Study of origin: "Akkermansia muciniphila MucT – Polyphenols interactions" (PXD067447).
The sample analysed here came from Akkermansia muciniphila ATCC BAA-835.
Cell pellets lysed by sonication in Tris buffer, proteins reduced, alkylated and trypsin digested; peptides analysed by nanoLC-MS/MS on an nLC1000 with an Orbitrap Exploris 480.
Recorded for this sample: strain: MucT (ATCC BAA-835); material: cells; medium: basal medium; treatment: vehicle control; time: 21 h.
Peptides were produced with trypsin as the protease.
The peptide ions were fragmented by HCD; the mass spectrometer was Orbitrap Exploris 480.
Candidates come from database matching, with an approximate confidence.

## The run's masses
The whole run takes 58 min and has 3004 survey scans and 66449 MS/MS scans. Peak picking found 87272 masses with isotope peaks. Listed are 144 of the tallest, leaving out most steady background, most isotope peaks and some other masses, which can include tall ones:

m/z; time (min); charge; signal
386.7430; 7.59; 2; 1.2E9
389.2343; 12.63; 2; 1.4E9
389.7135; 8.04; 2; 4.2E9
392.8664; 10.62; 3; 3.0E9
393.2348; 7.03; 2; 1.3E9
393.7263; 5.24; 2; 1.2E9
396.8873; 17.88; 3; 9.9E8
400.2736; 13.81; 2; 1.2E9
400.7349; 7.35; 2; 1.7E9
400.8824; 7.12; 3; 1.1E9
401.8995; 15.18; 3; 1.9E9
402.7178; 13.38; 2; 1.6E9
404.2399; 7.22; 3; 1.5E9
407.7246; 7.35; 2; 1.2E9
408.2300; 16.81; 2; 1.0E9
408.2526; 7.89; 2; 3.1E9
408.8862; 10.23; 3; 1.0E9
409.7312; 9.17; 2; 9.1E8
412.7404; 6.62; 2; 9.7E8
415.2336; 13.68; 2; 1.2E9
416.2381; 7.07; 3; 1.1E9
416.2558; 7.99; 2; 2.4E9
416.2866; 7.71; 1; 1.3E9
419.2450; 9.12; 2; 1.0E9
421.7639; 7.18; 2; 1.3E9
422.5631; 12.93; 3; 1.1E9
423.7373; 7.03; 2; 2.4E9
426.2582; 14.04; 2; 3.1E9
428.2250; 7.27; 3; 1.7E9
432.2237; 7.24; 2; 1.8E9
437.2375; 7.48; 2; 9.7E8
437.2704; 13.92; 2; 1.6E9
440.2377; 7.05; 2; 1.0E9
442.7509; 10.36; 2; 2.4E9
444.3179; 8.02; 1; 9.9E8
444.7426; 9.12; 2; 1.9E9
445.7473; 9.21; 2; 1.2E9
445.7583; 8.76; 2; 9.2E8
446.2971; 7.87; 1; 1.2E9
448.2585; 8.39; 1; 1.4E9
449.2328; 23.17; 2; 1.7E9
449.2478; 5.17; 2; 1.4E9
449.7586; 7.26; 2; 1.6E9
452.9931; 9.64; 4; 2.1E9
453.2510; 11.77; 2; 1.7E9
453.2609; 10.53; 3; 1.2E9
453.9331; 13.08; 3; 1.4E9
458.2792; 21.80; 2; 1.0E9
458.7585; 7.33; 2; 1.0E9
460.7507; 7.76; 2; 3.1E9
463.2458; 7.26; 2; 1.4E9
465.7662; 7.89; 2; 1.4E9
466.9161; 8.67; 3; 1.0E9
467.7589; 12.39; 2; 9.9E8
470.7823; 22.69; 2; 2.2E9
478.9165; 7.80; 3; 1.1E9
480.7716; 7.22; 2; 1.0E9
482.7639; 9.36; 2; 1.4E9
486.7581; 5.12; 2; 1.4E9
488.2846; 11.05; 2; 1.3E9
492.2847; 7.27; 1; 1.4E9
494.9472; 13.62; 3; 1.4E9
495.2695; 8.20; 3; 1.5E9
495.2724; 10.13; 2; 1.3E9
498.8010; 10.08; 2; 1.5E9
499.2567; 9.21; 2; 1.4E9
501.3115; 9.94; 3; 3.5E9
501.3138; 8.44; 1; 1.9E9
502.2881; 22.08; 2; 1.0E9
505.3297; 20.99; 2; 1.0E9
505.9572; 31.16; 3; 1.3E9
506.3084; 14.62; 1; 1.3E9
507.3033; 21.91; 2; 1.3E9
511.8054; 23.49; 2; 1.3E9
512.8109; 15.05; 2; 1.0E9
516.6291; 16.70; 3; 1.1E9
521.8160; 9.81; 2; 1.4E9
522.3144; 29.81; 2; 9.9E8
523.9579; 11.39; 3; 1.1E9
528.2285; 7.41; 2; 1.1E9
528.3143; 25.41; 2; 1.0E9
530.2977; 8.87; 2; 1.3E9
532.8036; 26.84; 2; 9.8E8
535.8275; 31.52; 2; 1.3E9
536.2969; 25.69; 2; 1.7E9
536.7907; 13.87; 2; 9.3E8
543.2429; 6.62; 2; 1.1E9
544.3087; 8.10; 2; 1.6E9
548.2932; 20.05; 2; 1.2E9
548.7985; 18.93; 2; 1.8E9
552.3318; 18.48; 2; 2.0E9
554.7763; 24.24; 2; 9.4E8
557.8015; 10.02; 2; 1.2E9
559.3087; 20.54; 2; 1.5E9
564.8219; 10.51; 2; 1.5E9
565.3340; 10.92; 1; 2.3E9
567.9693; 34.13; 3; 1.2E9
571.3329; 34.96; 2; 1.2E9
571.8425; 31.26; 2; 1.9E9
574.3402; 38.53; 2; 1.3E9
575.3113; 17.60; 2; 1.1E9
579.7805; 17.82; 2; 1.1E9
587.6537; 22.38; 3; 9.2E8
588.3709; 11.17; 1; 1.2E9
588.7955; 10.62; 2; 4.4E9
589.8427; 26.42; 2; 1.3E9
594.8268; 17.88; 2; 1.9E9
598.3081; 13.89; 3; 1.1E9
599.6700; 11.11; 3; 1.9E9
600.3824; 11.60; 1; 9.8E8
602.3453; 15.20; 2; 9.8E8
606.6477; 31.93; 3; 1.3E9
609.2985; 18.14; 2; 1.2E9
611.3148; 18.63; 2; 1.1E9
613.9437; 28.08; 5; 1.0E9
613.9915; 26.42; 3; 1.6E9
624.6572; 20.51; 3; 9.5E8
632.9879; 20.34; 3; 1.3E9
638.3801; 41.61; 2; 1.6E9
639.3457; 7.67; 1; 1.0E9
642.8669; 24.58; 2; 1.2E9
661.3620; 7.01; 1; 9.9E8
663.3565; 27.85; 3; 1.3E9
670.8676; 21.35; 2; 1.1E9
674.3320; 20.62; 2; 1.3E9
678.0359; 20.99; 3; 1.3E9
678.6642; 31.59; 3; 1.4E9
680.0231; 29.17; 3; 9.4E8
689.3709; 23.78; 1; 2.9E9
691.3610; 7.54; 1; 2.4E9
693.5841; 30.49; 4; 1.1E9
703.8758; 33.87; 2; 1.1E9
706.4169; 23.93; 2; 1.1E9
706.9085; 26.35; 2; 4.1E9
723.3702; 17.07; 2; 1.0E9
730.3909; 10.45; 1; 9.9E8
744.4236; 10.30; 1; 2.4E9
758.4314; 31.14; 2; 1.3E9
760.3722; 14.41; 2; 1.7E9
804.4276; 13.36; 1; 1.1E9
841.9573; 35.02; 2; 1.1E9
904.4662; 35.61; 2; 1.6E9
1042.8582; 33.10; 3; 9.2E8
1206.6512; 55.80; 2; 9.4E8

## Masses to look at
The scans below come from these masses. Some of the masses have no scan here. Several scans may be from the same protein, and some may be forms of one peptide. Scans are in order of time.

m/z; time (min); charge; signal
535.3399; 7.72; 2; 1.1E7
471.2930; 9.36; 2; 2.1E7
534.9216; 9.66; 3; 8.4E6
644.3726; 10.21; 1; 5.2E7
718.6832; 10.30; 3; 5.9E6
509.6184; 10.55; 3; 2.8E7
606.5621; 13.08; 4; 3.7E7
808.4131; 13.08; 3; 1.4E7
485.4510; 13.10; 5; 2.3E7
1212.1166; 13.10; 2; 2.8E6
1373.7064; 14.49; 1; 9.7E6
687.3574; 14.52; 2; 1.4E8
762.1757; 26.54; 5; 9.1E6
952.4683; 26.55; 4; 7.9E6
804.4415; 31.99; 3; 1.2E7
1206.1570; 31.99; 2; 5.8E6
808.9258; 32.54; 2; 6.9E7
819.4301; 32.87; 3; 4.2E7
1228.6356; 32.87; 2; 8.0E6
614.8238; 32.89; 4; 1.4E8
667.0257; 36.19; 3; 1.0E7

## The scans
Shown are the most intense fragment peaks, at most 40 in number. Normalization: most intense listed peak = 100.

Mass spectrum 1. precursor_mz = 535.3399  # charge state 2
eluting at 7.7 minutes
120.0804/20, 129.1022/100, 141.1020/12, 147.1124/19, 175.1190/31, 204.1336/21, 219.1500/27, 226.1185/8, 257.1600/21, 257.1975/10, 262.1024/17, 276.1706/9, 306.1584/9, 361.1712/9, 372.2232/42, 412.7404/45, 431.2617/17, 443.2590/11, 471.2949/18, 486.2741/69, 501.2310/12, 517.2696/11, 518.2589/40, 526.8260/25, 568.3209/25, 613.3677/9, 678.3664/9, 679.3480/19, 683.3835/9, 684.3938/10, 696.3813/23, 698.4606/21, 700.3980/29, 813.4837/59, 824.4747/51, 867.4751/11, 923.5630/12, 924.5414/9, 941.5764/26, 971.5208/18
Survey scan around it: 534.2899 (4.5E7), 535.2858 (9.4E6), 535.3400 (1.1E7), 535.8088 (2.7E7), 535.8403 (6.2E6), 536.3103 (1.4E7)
What each peak is: y1 +K (147.1124); y3 +PQ (372.2232); y4 +A (443.2590); y6 +GI (613.3677); y7 +S (700.3980); y8 +L (813.4837); y9 +K (941.5764); y9^2 (471.2949); b2 +KK (257.1975); b7 (698.4606); b9 +PQ (923.5630); y1-H2O (129.1022); y2-H2O (257.1600); y9-NH3 (924.5414); p-NH3^2 (526.8260)
Proposed sequence: KKLSGIAPQK
Est. probability: 99%
Likely co-fragmented peptide: VFKQHGGIGK, 2+, precursor 535.81. Ions: y2 (204.1336); y5 (431.2617); y6 (568.3209); y7 (696.3813); y8 (824.4747)

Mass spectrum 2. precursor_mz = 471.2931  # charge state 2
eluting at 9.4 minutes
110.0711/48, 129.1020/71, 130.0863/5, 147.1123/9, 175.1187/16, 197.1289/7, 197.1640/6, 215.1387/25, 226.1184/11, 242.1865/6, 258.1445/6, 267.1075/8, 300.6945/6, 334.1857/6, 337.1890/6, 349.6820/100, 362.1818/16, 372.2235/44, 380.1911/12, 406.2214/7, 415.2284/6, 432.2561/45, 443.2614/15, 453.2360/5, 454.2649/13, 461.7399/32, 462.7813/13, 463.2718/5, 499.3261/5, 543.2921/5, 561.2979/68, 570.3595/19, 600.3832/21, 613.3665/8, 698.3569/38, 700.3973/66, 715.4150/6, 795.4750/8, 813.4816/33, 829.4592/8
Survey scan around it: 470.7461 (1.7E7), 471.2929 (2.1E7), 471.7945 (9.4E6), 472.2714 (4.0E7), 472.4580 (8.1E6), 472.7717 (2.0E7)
Against scan 1, the neutral mass is about 128.09 Da lighter. Shared peaks include scan 1's y1, y3, y4, y6, y7 and y8. Shifted by that mass: scan 1's b7 to 570.3595 (b6 here), b9 to 795.4750 (b8 here).
What each peak is: y1 +K (147.1123); y3 +PQ (372.2235); y4 +A (443.2614); y6 +GI (613.3665); y7 +S (700.3973); y8 +L (813.4816); b2 +KL (242.1865); b5 +SGI (499.3261); b6 +A (570.3595); b8 +PQ (795.4750); y1-H2O (129.1020); y1-NH3 (130.0863); y2-NH3 (258.1445); p-NH3^2 (462.7813)
Proposed sequence: KLSGIAPQK
Est. probability: 99%
Likely co-fragmented peptide: EIHEGSLR, 2+, precursor 470.75. Ions: y1 (175.1187); b3 (380.1911); y4 (432.2561); y5 (561.2979); y6 (698.3569)

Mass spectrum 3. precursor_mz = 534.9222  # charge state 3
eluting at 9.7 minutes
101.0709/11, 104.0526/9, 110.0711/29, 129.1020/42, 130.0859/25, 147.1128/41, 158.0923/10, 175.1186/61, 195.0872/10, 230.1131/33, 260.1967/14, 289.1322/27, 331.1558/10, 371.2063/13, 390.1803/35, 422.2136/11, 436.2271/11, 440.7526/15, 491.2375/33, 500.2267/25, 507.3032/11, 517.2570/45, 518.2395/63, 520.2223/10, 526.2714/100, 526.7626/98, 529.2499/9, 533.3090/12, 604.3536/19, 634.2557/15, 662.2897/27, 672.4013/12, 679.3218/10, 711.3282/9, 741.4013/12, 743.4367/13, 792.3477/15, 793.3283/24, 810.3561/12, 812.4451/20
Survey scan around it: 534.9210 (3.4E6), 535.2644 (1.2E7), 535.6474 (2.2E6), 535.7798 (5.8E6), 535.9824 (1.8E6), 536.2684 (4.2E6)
What each peak is: y1 +K (147.1128); y6 (711.3282); y1-H2O (129.1020); y1-NH3 (130.0859); b5-NH3 (634.2557); a1 (101.0709); p-NH3^3 (529.2499); immonium H (110.0711)
Proposed sequence: QQHQEIQDSAYQK
Est. probability: 60%

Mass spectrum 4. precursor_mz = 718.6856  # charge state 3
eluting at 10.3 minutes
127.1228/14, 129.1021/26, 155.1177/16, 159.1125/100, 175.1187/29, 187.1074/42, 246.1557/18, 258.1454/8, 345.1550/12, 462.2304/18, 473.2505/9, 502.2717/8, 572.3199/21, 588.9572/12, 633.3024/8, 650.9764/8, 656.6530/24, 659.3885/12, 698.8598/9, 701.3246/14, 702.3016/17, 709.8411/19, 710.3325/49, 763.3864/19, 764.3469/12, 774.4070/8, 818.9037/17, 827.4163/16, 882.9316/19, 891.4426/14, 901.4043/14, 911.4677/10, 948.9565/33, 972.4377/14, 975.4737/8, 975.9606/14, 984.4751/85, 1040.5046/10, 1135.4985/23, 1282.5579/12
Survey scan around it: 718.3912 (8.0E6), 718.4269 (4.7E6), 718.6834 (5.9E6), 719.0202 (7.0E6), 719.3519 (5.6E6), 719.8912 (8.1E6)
What each peak is: y1 +R (175.1187); y5 (659.3885); y6 +D (774.4070); y7 +H (911.4677); y8 +E (1040.5046); y11^2 +EVK (698.8598); y12^2 +E (763.3864); y13^2 +Q (827.4163); y14^2 +Q (891.4426); y15^2 +D (948.9565); y16^2 +A (984.4751); y16^3 (656.6530); b2 +SV (187.1074); b3 +A (258.1454); y13-NH3^2 (818.9037); y14-NH3^2 (882.9316); y16-H2O^2 (975.4737); y16-NH3^2 (975.9606); a2 (159.1125)
Proposed sequence: SVADQQEEVKEHDQKIDR
Est. probability: 99%

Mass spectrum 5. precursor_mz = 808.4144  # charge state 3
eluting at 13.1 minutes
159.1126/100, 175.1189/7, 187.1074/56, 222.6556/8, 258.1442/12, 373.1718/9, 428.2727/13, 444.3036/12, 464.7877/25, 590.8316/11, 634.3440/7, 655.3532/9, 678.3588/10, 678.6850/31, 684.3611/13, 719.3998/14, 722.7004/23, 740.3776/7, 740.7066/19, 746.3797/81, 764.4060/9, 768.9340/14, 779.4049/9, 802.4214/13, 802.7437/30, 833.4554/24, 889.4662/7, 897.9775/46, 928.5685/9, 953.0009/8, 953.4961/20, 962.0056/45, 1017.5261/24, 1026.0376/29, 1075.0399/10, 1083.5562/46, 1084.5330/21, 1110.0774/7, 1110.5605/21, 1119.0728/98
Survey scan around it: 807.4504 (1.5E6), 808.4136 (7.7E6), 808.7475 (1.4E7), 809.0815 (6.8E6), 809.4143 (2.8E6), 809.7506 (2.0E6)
Relative to scan 4, the neutral mass is about 269.19 Da heavier. Shared peaks include that scan's b2, b3 and y1. Shifted by that mass, divided by the ion's charge: scan 4's y5 to 928.5685 (y7 here), y11^2 to 833.4554 (y13^2 here), y12^2 to 897.9775 (y14^2 here), y13^2 to 962.0056 (y15^2 here), y14^2 to 1026.0376 (y16^2 here).
What each peak is: y1 +R (175.1189); y3 +RL (444.3036); y3^2 (222.6556); y7 (928.5685); y7^2 (464.7877); y9^2 +HD (590.8316); y10^2 +E (655.3532); y11^2 +K (719.3998); y12^2 +V (768.9340); y13^2 +E (833.4554); y14^2 +E (897.9775); y15^2 +Q (962.0056); y16^2 +Q (1026.0376); y17^2 +D (1083.5562); y17^3 (722.7004); y18^2 +A (1119.0728); y18^3 (746.3797); y19^3 +V (779.4049); b2 +SV (187.1074); b3 +A (258.1442); b4 +D (373.1718); y14-NH3^2 (889.4662); y15-H2O^2 (953.0009); y15-NH3^2 (953.4961); y16-NH3^2 (1017.5261); y17-NH3^2 (1075.0399); y18-NH3^2 (1110.5605); a2 (159.1126); p-NH3^3 (802.7437)
Proposed sequence: SVADQQEEVKEHDQKIDRLR
Est. probability: 99%

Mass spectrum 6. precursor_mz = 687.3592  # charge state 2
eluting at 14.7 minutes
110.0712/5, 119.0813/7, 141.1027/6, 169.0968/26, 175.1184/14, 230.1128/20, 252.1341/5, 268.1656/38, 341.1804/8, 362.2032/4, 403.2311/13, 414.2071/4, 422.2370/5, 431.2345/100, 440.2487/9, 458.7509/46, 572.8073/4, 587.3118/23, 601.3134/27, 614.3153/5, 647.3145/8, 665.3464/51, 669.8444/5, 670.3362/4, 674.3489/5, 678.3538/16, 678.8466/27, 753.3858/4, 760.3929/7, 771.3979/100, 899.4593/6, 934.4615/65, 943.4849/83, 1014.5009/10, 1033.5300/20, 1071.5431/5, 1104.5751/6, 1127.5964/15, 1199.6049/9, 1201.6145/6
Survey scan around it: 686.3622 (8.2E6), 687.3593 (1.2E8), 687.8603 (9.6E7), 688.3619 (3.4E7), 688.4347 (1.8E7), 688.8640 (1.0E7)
What each peak is: y1 +R (175.1184); y3 +QQ (431.2345); y5 +TD (647.3145); y6 +L (760.3929); y7^2 +R (458.7509); y9^2 +LD (572.8073); b2 +TQ (230.1128); b8 (943.4849); b9 +Q (1071.5431); b10 +Q (1199.6049); y3-NH3 (414.2071); y7-NH3 (899.4593); y8-NH3 (1014.5009); p-H2O^2 (678.3538); p-NH3^2 (678.8466)
Proposed sequence: TQLDRLTDQQR
Est. probability: 99%

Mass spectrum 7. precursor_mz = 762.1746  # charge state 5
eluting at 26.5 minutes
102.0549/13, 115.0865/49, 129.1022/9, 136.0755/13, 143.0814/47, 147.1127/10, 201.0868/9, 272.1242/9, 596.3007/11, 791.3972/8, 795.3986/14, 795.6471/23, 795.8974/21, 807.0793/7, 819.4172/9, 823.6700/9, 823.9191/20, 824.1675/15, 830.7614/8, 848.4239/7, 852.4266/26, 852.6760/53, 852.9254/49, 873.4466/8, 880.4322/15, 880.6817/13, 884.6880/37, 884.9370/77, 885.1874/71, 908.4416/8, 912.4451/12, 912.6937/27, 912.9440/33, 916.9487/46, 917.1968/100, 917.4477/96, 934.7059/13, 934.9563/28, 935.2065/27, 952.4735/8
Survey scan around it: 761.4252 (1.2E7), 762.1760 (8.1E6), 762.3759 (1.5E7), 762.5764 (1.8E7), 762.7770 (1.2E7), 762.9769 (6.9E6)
What each peak is: y1 +K (147.1127); y5 (596.3007); y8 +IQD (952.4735); y19^3 (807.0793); y20^3 +A (830.7614); y21^3 +Q (873.4466); b2 +AA (143.0814); b3 +E (272.1242); y1-H2O (129.1022); y15-H2O^2 (934.9563); a2 (115.0865); immonium E (102.0549); immonium Y (136.0755)
Proposed sequence: AAEEDIERFQQAYLQQKRQQHQEIQDSAYQK
Est. probability: 90%

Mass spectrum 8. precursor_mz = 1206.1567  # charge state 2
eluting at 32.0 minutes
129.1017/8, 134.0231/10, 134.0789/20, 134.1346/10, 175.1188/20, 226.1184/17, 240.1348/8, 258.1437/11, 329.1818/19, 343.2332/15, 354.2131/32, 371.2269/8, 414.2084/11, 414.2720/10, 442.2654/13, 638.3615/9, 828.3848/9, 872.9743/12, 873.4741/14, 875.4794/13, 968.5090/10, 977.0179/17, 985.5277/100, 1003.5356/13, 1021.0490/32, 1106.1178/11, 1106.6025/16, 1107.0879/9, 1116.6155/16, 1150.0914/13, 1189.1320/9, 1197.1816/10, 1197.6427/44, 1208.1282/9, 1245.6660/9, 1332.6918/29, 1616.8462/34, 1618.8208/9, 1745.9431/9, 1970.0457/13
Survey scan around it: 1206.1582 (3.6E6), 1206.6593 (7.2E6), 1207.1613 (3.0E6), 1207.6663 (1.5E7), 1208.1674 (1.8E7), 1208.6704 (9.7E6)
What each peak is: y1 +R (175.1188); y7 (875.4794); y8 +Q (1003.5356); y9 +L (1116.6155); y10 +E (1245.6660); y11 +S (1332.6918); y14 +GNI (1616.8462); y15^2 +K (872.9743); y17 +PQ (1970.0457); y17^2 (985.5277); y18^2 +A (1021.0490); y20^2 +GI (1106.1178); b3 +LSG (258.1437); b4 +I (371.2269); b5 +A (442.2654); y17-NH3^2 (977.0179); b3-H2O (240.1348); a4 (343.2332); a5 (414.2720); p-NH3^2 (1197.6427); internal PQ (226.1184); internal SGIA (329.1818); internal PQK (354.2131); internal PQKGNI (638.3615); y15^2 isotope (873.4741)
Proposed sequence: LSGIAPQKGNISELQTQMNLIR
Est. probability: 99%

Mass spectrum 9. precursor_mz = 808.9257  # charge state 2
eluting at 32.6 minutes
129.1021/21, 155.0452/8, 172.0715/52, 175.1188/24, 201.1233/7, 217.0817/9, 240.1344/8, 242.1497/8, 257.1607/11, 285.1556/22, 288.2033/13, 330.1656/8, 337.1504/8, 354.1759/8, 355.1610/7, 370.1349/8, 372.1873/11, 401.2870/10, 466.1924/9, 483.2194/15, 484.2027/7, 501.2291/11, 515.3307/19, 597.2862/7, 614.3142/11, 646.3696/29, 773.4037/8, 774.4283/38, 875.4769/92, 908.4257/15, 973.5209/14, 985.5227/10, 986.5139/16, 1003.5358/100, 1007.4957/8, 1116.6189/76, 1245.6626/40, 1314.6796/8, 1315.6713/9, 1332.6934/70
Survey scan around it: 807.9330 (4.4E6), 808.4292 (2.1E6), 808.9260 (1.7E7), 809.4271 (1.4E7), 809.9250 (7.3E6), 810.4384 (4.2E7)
Against scan 8, the neutral mass is about 794.46 Da lighter. Shared peaks include scan 8's y1, y7, y8, y9, y10 and y11.
What each peak is: y1 +R (175.1188); y2 +I (288.2033); y3 +L (401.2870); y4 +N (515.3307); y5 +M (646.3696); y6 +Q (774.4283); y7 +T (875.4769); y8 +Q (1003.5358); y9 +L (1116.6189); y10 +E (1245.6626); y11 +S (1332.6934); b2 +GN (172.0715); b3 +I (285.1556); b4 +S (372.1873); b5 +E (501.2291); b6 +L (614.3142); y8-H2O (985.5227); y8-NH3 (986.5139); y11-H2O (1314.6796); y11-NH3 (1315.6713); b2-NH3 (155.0452); b4-H2O (354.1759); b4-NH3 (355.1610); b5-H2O (483.2194); b5-NH3 (484.2027); b6-NH3 (597.2862); a3 (257.1607); internal IS (201.1233); internal SE (217.0817); internal LQ (242.1497); internal ISE (330.1656)
Proposed sequence: GNISELQTQMNLIR
Est. probability: 99%

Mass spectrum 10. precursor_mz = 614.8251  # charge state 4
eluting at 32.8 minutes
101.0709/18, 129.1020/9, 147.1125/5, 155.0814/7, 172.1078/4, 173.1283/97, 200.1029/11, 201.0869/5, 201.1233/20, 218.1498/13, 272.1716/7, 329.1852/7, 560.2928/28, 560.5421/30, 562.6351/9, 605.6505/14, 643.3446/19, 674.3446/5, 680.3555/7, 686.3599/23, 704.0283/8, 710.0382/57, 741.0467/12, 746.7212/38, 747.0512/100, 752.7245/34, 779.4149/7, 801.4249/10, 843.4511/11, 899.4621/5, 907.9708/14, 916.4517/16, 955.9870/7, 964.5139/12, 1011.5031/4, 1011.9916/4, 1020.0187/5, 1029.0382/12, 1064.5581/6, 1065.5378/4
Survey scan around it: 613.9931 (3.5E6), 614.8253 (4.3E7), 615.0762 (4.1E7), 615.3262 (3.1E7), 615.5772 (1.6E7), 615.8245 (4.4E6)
What each peak is: y1 +K (147.1125); y2 +A (218.1498); y13^2 (779.4149); y14^2 +Q (843.4511); y14^3 (562.6351); y15^2 +E (907.9708); y15^3 (605.6505); y16^2 +L (964.5139); y16^3 (643.3446); y17^2 +E (1029.0382); y17^3 (686.3599); y18^2 +A (1064.5581); y18^3 (710.0382); y19^3 +Q (752.7245); b2 +SI (201.1233); b3 +Q (329.1852); b18^3 (704.0283); b19^3 +E (747.0512); y1-H2O (129.1020); a2 (173.1283); internal QA-CO (172.1078); internal QA (200.1029); internal AE (201.0869); immonium Q (101.0709)
Proposed sequence: SIQAELEQAERELAQKREEAK
Est. probability: 99%

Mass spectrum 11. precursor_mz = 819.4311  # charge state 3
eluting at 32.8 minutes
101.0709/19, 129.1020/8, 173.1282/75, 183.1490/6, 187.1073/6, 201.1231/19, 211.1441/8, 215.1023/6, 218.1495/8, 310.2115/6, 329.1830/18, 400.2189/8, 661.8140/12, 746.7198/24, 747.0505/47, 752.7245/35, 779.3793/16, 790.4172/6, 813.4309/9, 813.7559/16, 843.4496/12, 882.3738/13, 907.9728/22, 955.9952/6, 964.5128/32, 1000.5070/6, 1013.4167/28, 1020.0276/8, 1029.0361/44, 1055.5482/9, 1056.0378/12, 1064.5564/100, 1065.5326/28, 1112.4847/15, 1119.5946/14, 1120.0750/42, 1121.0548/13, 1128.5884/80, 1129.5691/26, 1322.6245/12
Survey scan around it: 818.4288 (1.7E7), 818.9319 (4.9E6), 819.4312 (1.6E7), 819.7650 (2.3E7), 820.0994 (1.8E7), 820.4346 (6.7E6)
The same neutral mass as scan 10, at another charge and at about the same time. The peaks in common include that scan's b3, y2, y14^2, y15^2, y16^2, y17^2, y18^2 and y19^3.
What each peak is: y2 +AK (218.1495); y14^2 (843.4496); y15^2 +E (907.9728); y16^2 +L (964.5128); y17^2 +E (1029.0361); y18^2 +A (1064.5564); y19^2 +Q (1128.5884); y19^3 (752.7245); y20^3 +I (790.4172); b2 +SI (201.1231); b3 +Q (329.1830); b4 +A (400.2189); b18^2 (1055.5482); b19^2 +E (1120.0750); y1-H2O (129.1020); y16-NH3^2 (955.9952); y17-H2O^2 (1020.0276); y18-NH3^2 (1056.0378); a2 (173.1282); p-H2O^3 (813.4309); p-NH3^3 (813.7559); immonium Q (101.0709)
Proposed sequence: SIQAELEQAERELAQKREEAK
Est. probability: 90%
Likely co-fragmented peptide: DVTPLVMCPTEYNR, 2+, precursor 819.39. Ions: b2 (215.1023); y7 (882.3738); y8 (1013.4167); y9 (1112.4847); y11 (1322.6245)

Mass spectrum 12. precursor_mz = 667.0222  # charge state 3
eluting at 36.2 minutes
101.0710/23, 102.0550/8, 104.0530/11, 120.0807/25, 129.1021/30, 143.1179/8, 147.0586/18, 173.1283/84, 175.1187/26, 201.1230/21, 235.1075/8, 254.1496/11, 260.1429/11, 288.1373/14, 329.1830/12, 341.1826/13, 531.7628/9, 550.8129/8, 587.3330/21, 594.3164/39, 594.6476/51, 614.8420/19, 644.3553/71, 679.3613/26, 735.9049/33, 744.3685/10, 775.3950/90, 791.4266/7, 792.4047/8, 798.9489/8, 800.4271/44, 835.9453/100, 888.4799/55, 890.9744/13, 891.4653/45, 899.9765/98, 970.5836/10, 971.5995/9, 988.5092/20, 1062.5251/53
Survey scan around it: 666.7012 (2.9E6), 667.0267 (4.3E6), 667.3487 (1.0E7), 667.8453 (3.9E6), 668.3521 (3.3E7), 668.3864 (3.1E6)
Relative to scan 10, the neutral mass is about 457.23 Da lighter. Shared peaks include scan 10's b2 and b3. Moved by the same mass, divided by the ion's charge: that scan's y13^2 to 550.8129 (y9^2 here), y14^2 to 614.8420 (y10^2 here), y15^2 to 679.3613 (y11^2 here), y16^2 to 735.9049 (y12^2 here), y17^2 to 800.4271 (y13^2 here).
What each peak is: y1 +R (175.1187); y9^2 (550.8129); y10^2 +Q (614.8420); y11^2 +E (679.3613); y12^2 +L (735.9049); y13^2 +E (800.4271); y14^2 +A (835.9453); y15^2 +Q (899.9765); b2 +SI (201.1230); b3 +Q (329.1830); y13-H2O^2 (791.4266); y15-H2O^2 (890.9744); y15-NH3^2 (891.4653); a2 (173.1283); immonium Q (101.0710); immonium E (102.0550)
Proposed sequence: SIQAELEQAERELAQKR
Est. probability: 99%

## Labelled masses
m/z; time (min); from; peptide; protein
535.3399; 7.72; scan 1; KKLSGIAPQK; Chromosome partition protein Smc (B2UQ08)
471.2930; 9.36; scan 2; KLSGIAPQK; Chromosome partition protein Smc (B2UQ08)
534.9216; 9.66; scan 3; QQHQEIQDSAYQK (uncertain); Chromosome partition protein Smc (B2UQ08), if the peptide is right
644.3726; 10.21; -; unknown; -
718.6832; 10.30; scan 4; SVADQQEEVKEHDQKIDR; Chromosome partition protein Smc (B2UQ08)
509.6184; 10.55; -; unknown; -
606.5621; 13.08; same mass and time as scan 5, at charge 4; SVADQQEEVKEHDQKIDRLR; Chromosome partition protein Smc (B2UQ08)
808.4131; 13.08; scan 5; SVADQQEEVKEHDQKIDRLR; Chromosome partition protein Smc (B2UQ08)
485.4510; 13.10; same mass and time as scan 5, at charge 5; SVADQQEEVKEHDQKIDRLR; Chromosome partition protein Smc (B2UQ08)
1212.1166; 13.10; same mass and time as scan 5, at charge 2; SVADQQEEVKEHDQKIDRLR; Chromosome partition protein Smc (B2UQ08)
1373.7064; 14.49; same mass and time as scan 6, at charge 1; TQLDRLTDQQR; Chromosome partition protein Smc (B2UQ08)
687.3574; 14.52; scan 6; TQLDRLTDQQR; Chromosome partition protein Smc (B2UQ08)
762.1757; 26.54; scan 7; AAEEDIERFQQAYLQQKRQQHQEIQDSAYQK; Chromosome partition protein Smc (B2UQ08)
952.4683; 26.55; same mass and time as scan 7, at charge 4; AAEEDIERFQQAYLQQKRQQHQEIQDSAYQK; Chromosome partition protein Smc (B2UQ08)
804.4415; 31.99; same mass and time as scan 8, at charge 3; LSGIAPQKGNISELQTQMNLIR; Chromosome partition protein Smc (B2UQ08)
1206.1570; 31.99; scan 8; LSGIAPQKGNISELQTQMNLIR; Chromosome partition protein Smc (B2UQ08)
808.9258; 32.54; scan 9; GNISELQTQMNLIR; Chromosome partition protein Smc (B2UQ08)
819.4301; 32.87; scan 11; SIQAELEQAERELAQKREEAK; Chromosome partition protein Smc (B2UQ08)
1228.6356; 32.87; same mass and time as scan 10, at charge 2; SIQAELEQAERELAQKREEAK; Chromosome partition protein Smc (B2UQ08)
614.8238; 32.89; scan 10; SIQAELEQAERELAQKREEAK; Chromosome partition protein Smc (B2UQ08)
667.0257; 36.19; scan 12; SIQAELEQAERELAQKR; Chromosome partition protein Smc (B2UQ08)

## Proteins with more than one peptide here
- Scans 1, 2, 4, 5, 6, 7, 8, 9, 10, 11 and 12: 10 peptides of Chromosome partition protein Smc (Amuc_0706, B2UQ08). These scans cover residues 65-115, 141-172 and 175-198 of its 349 residues. Scan 3 may belong here too.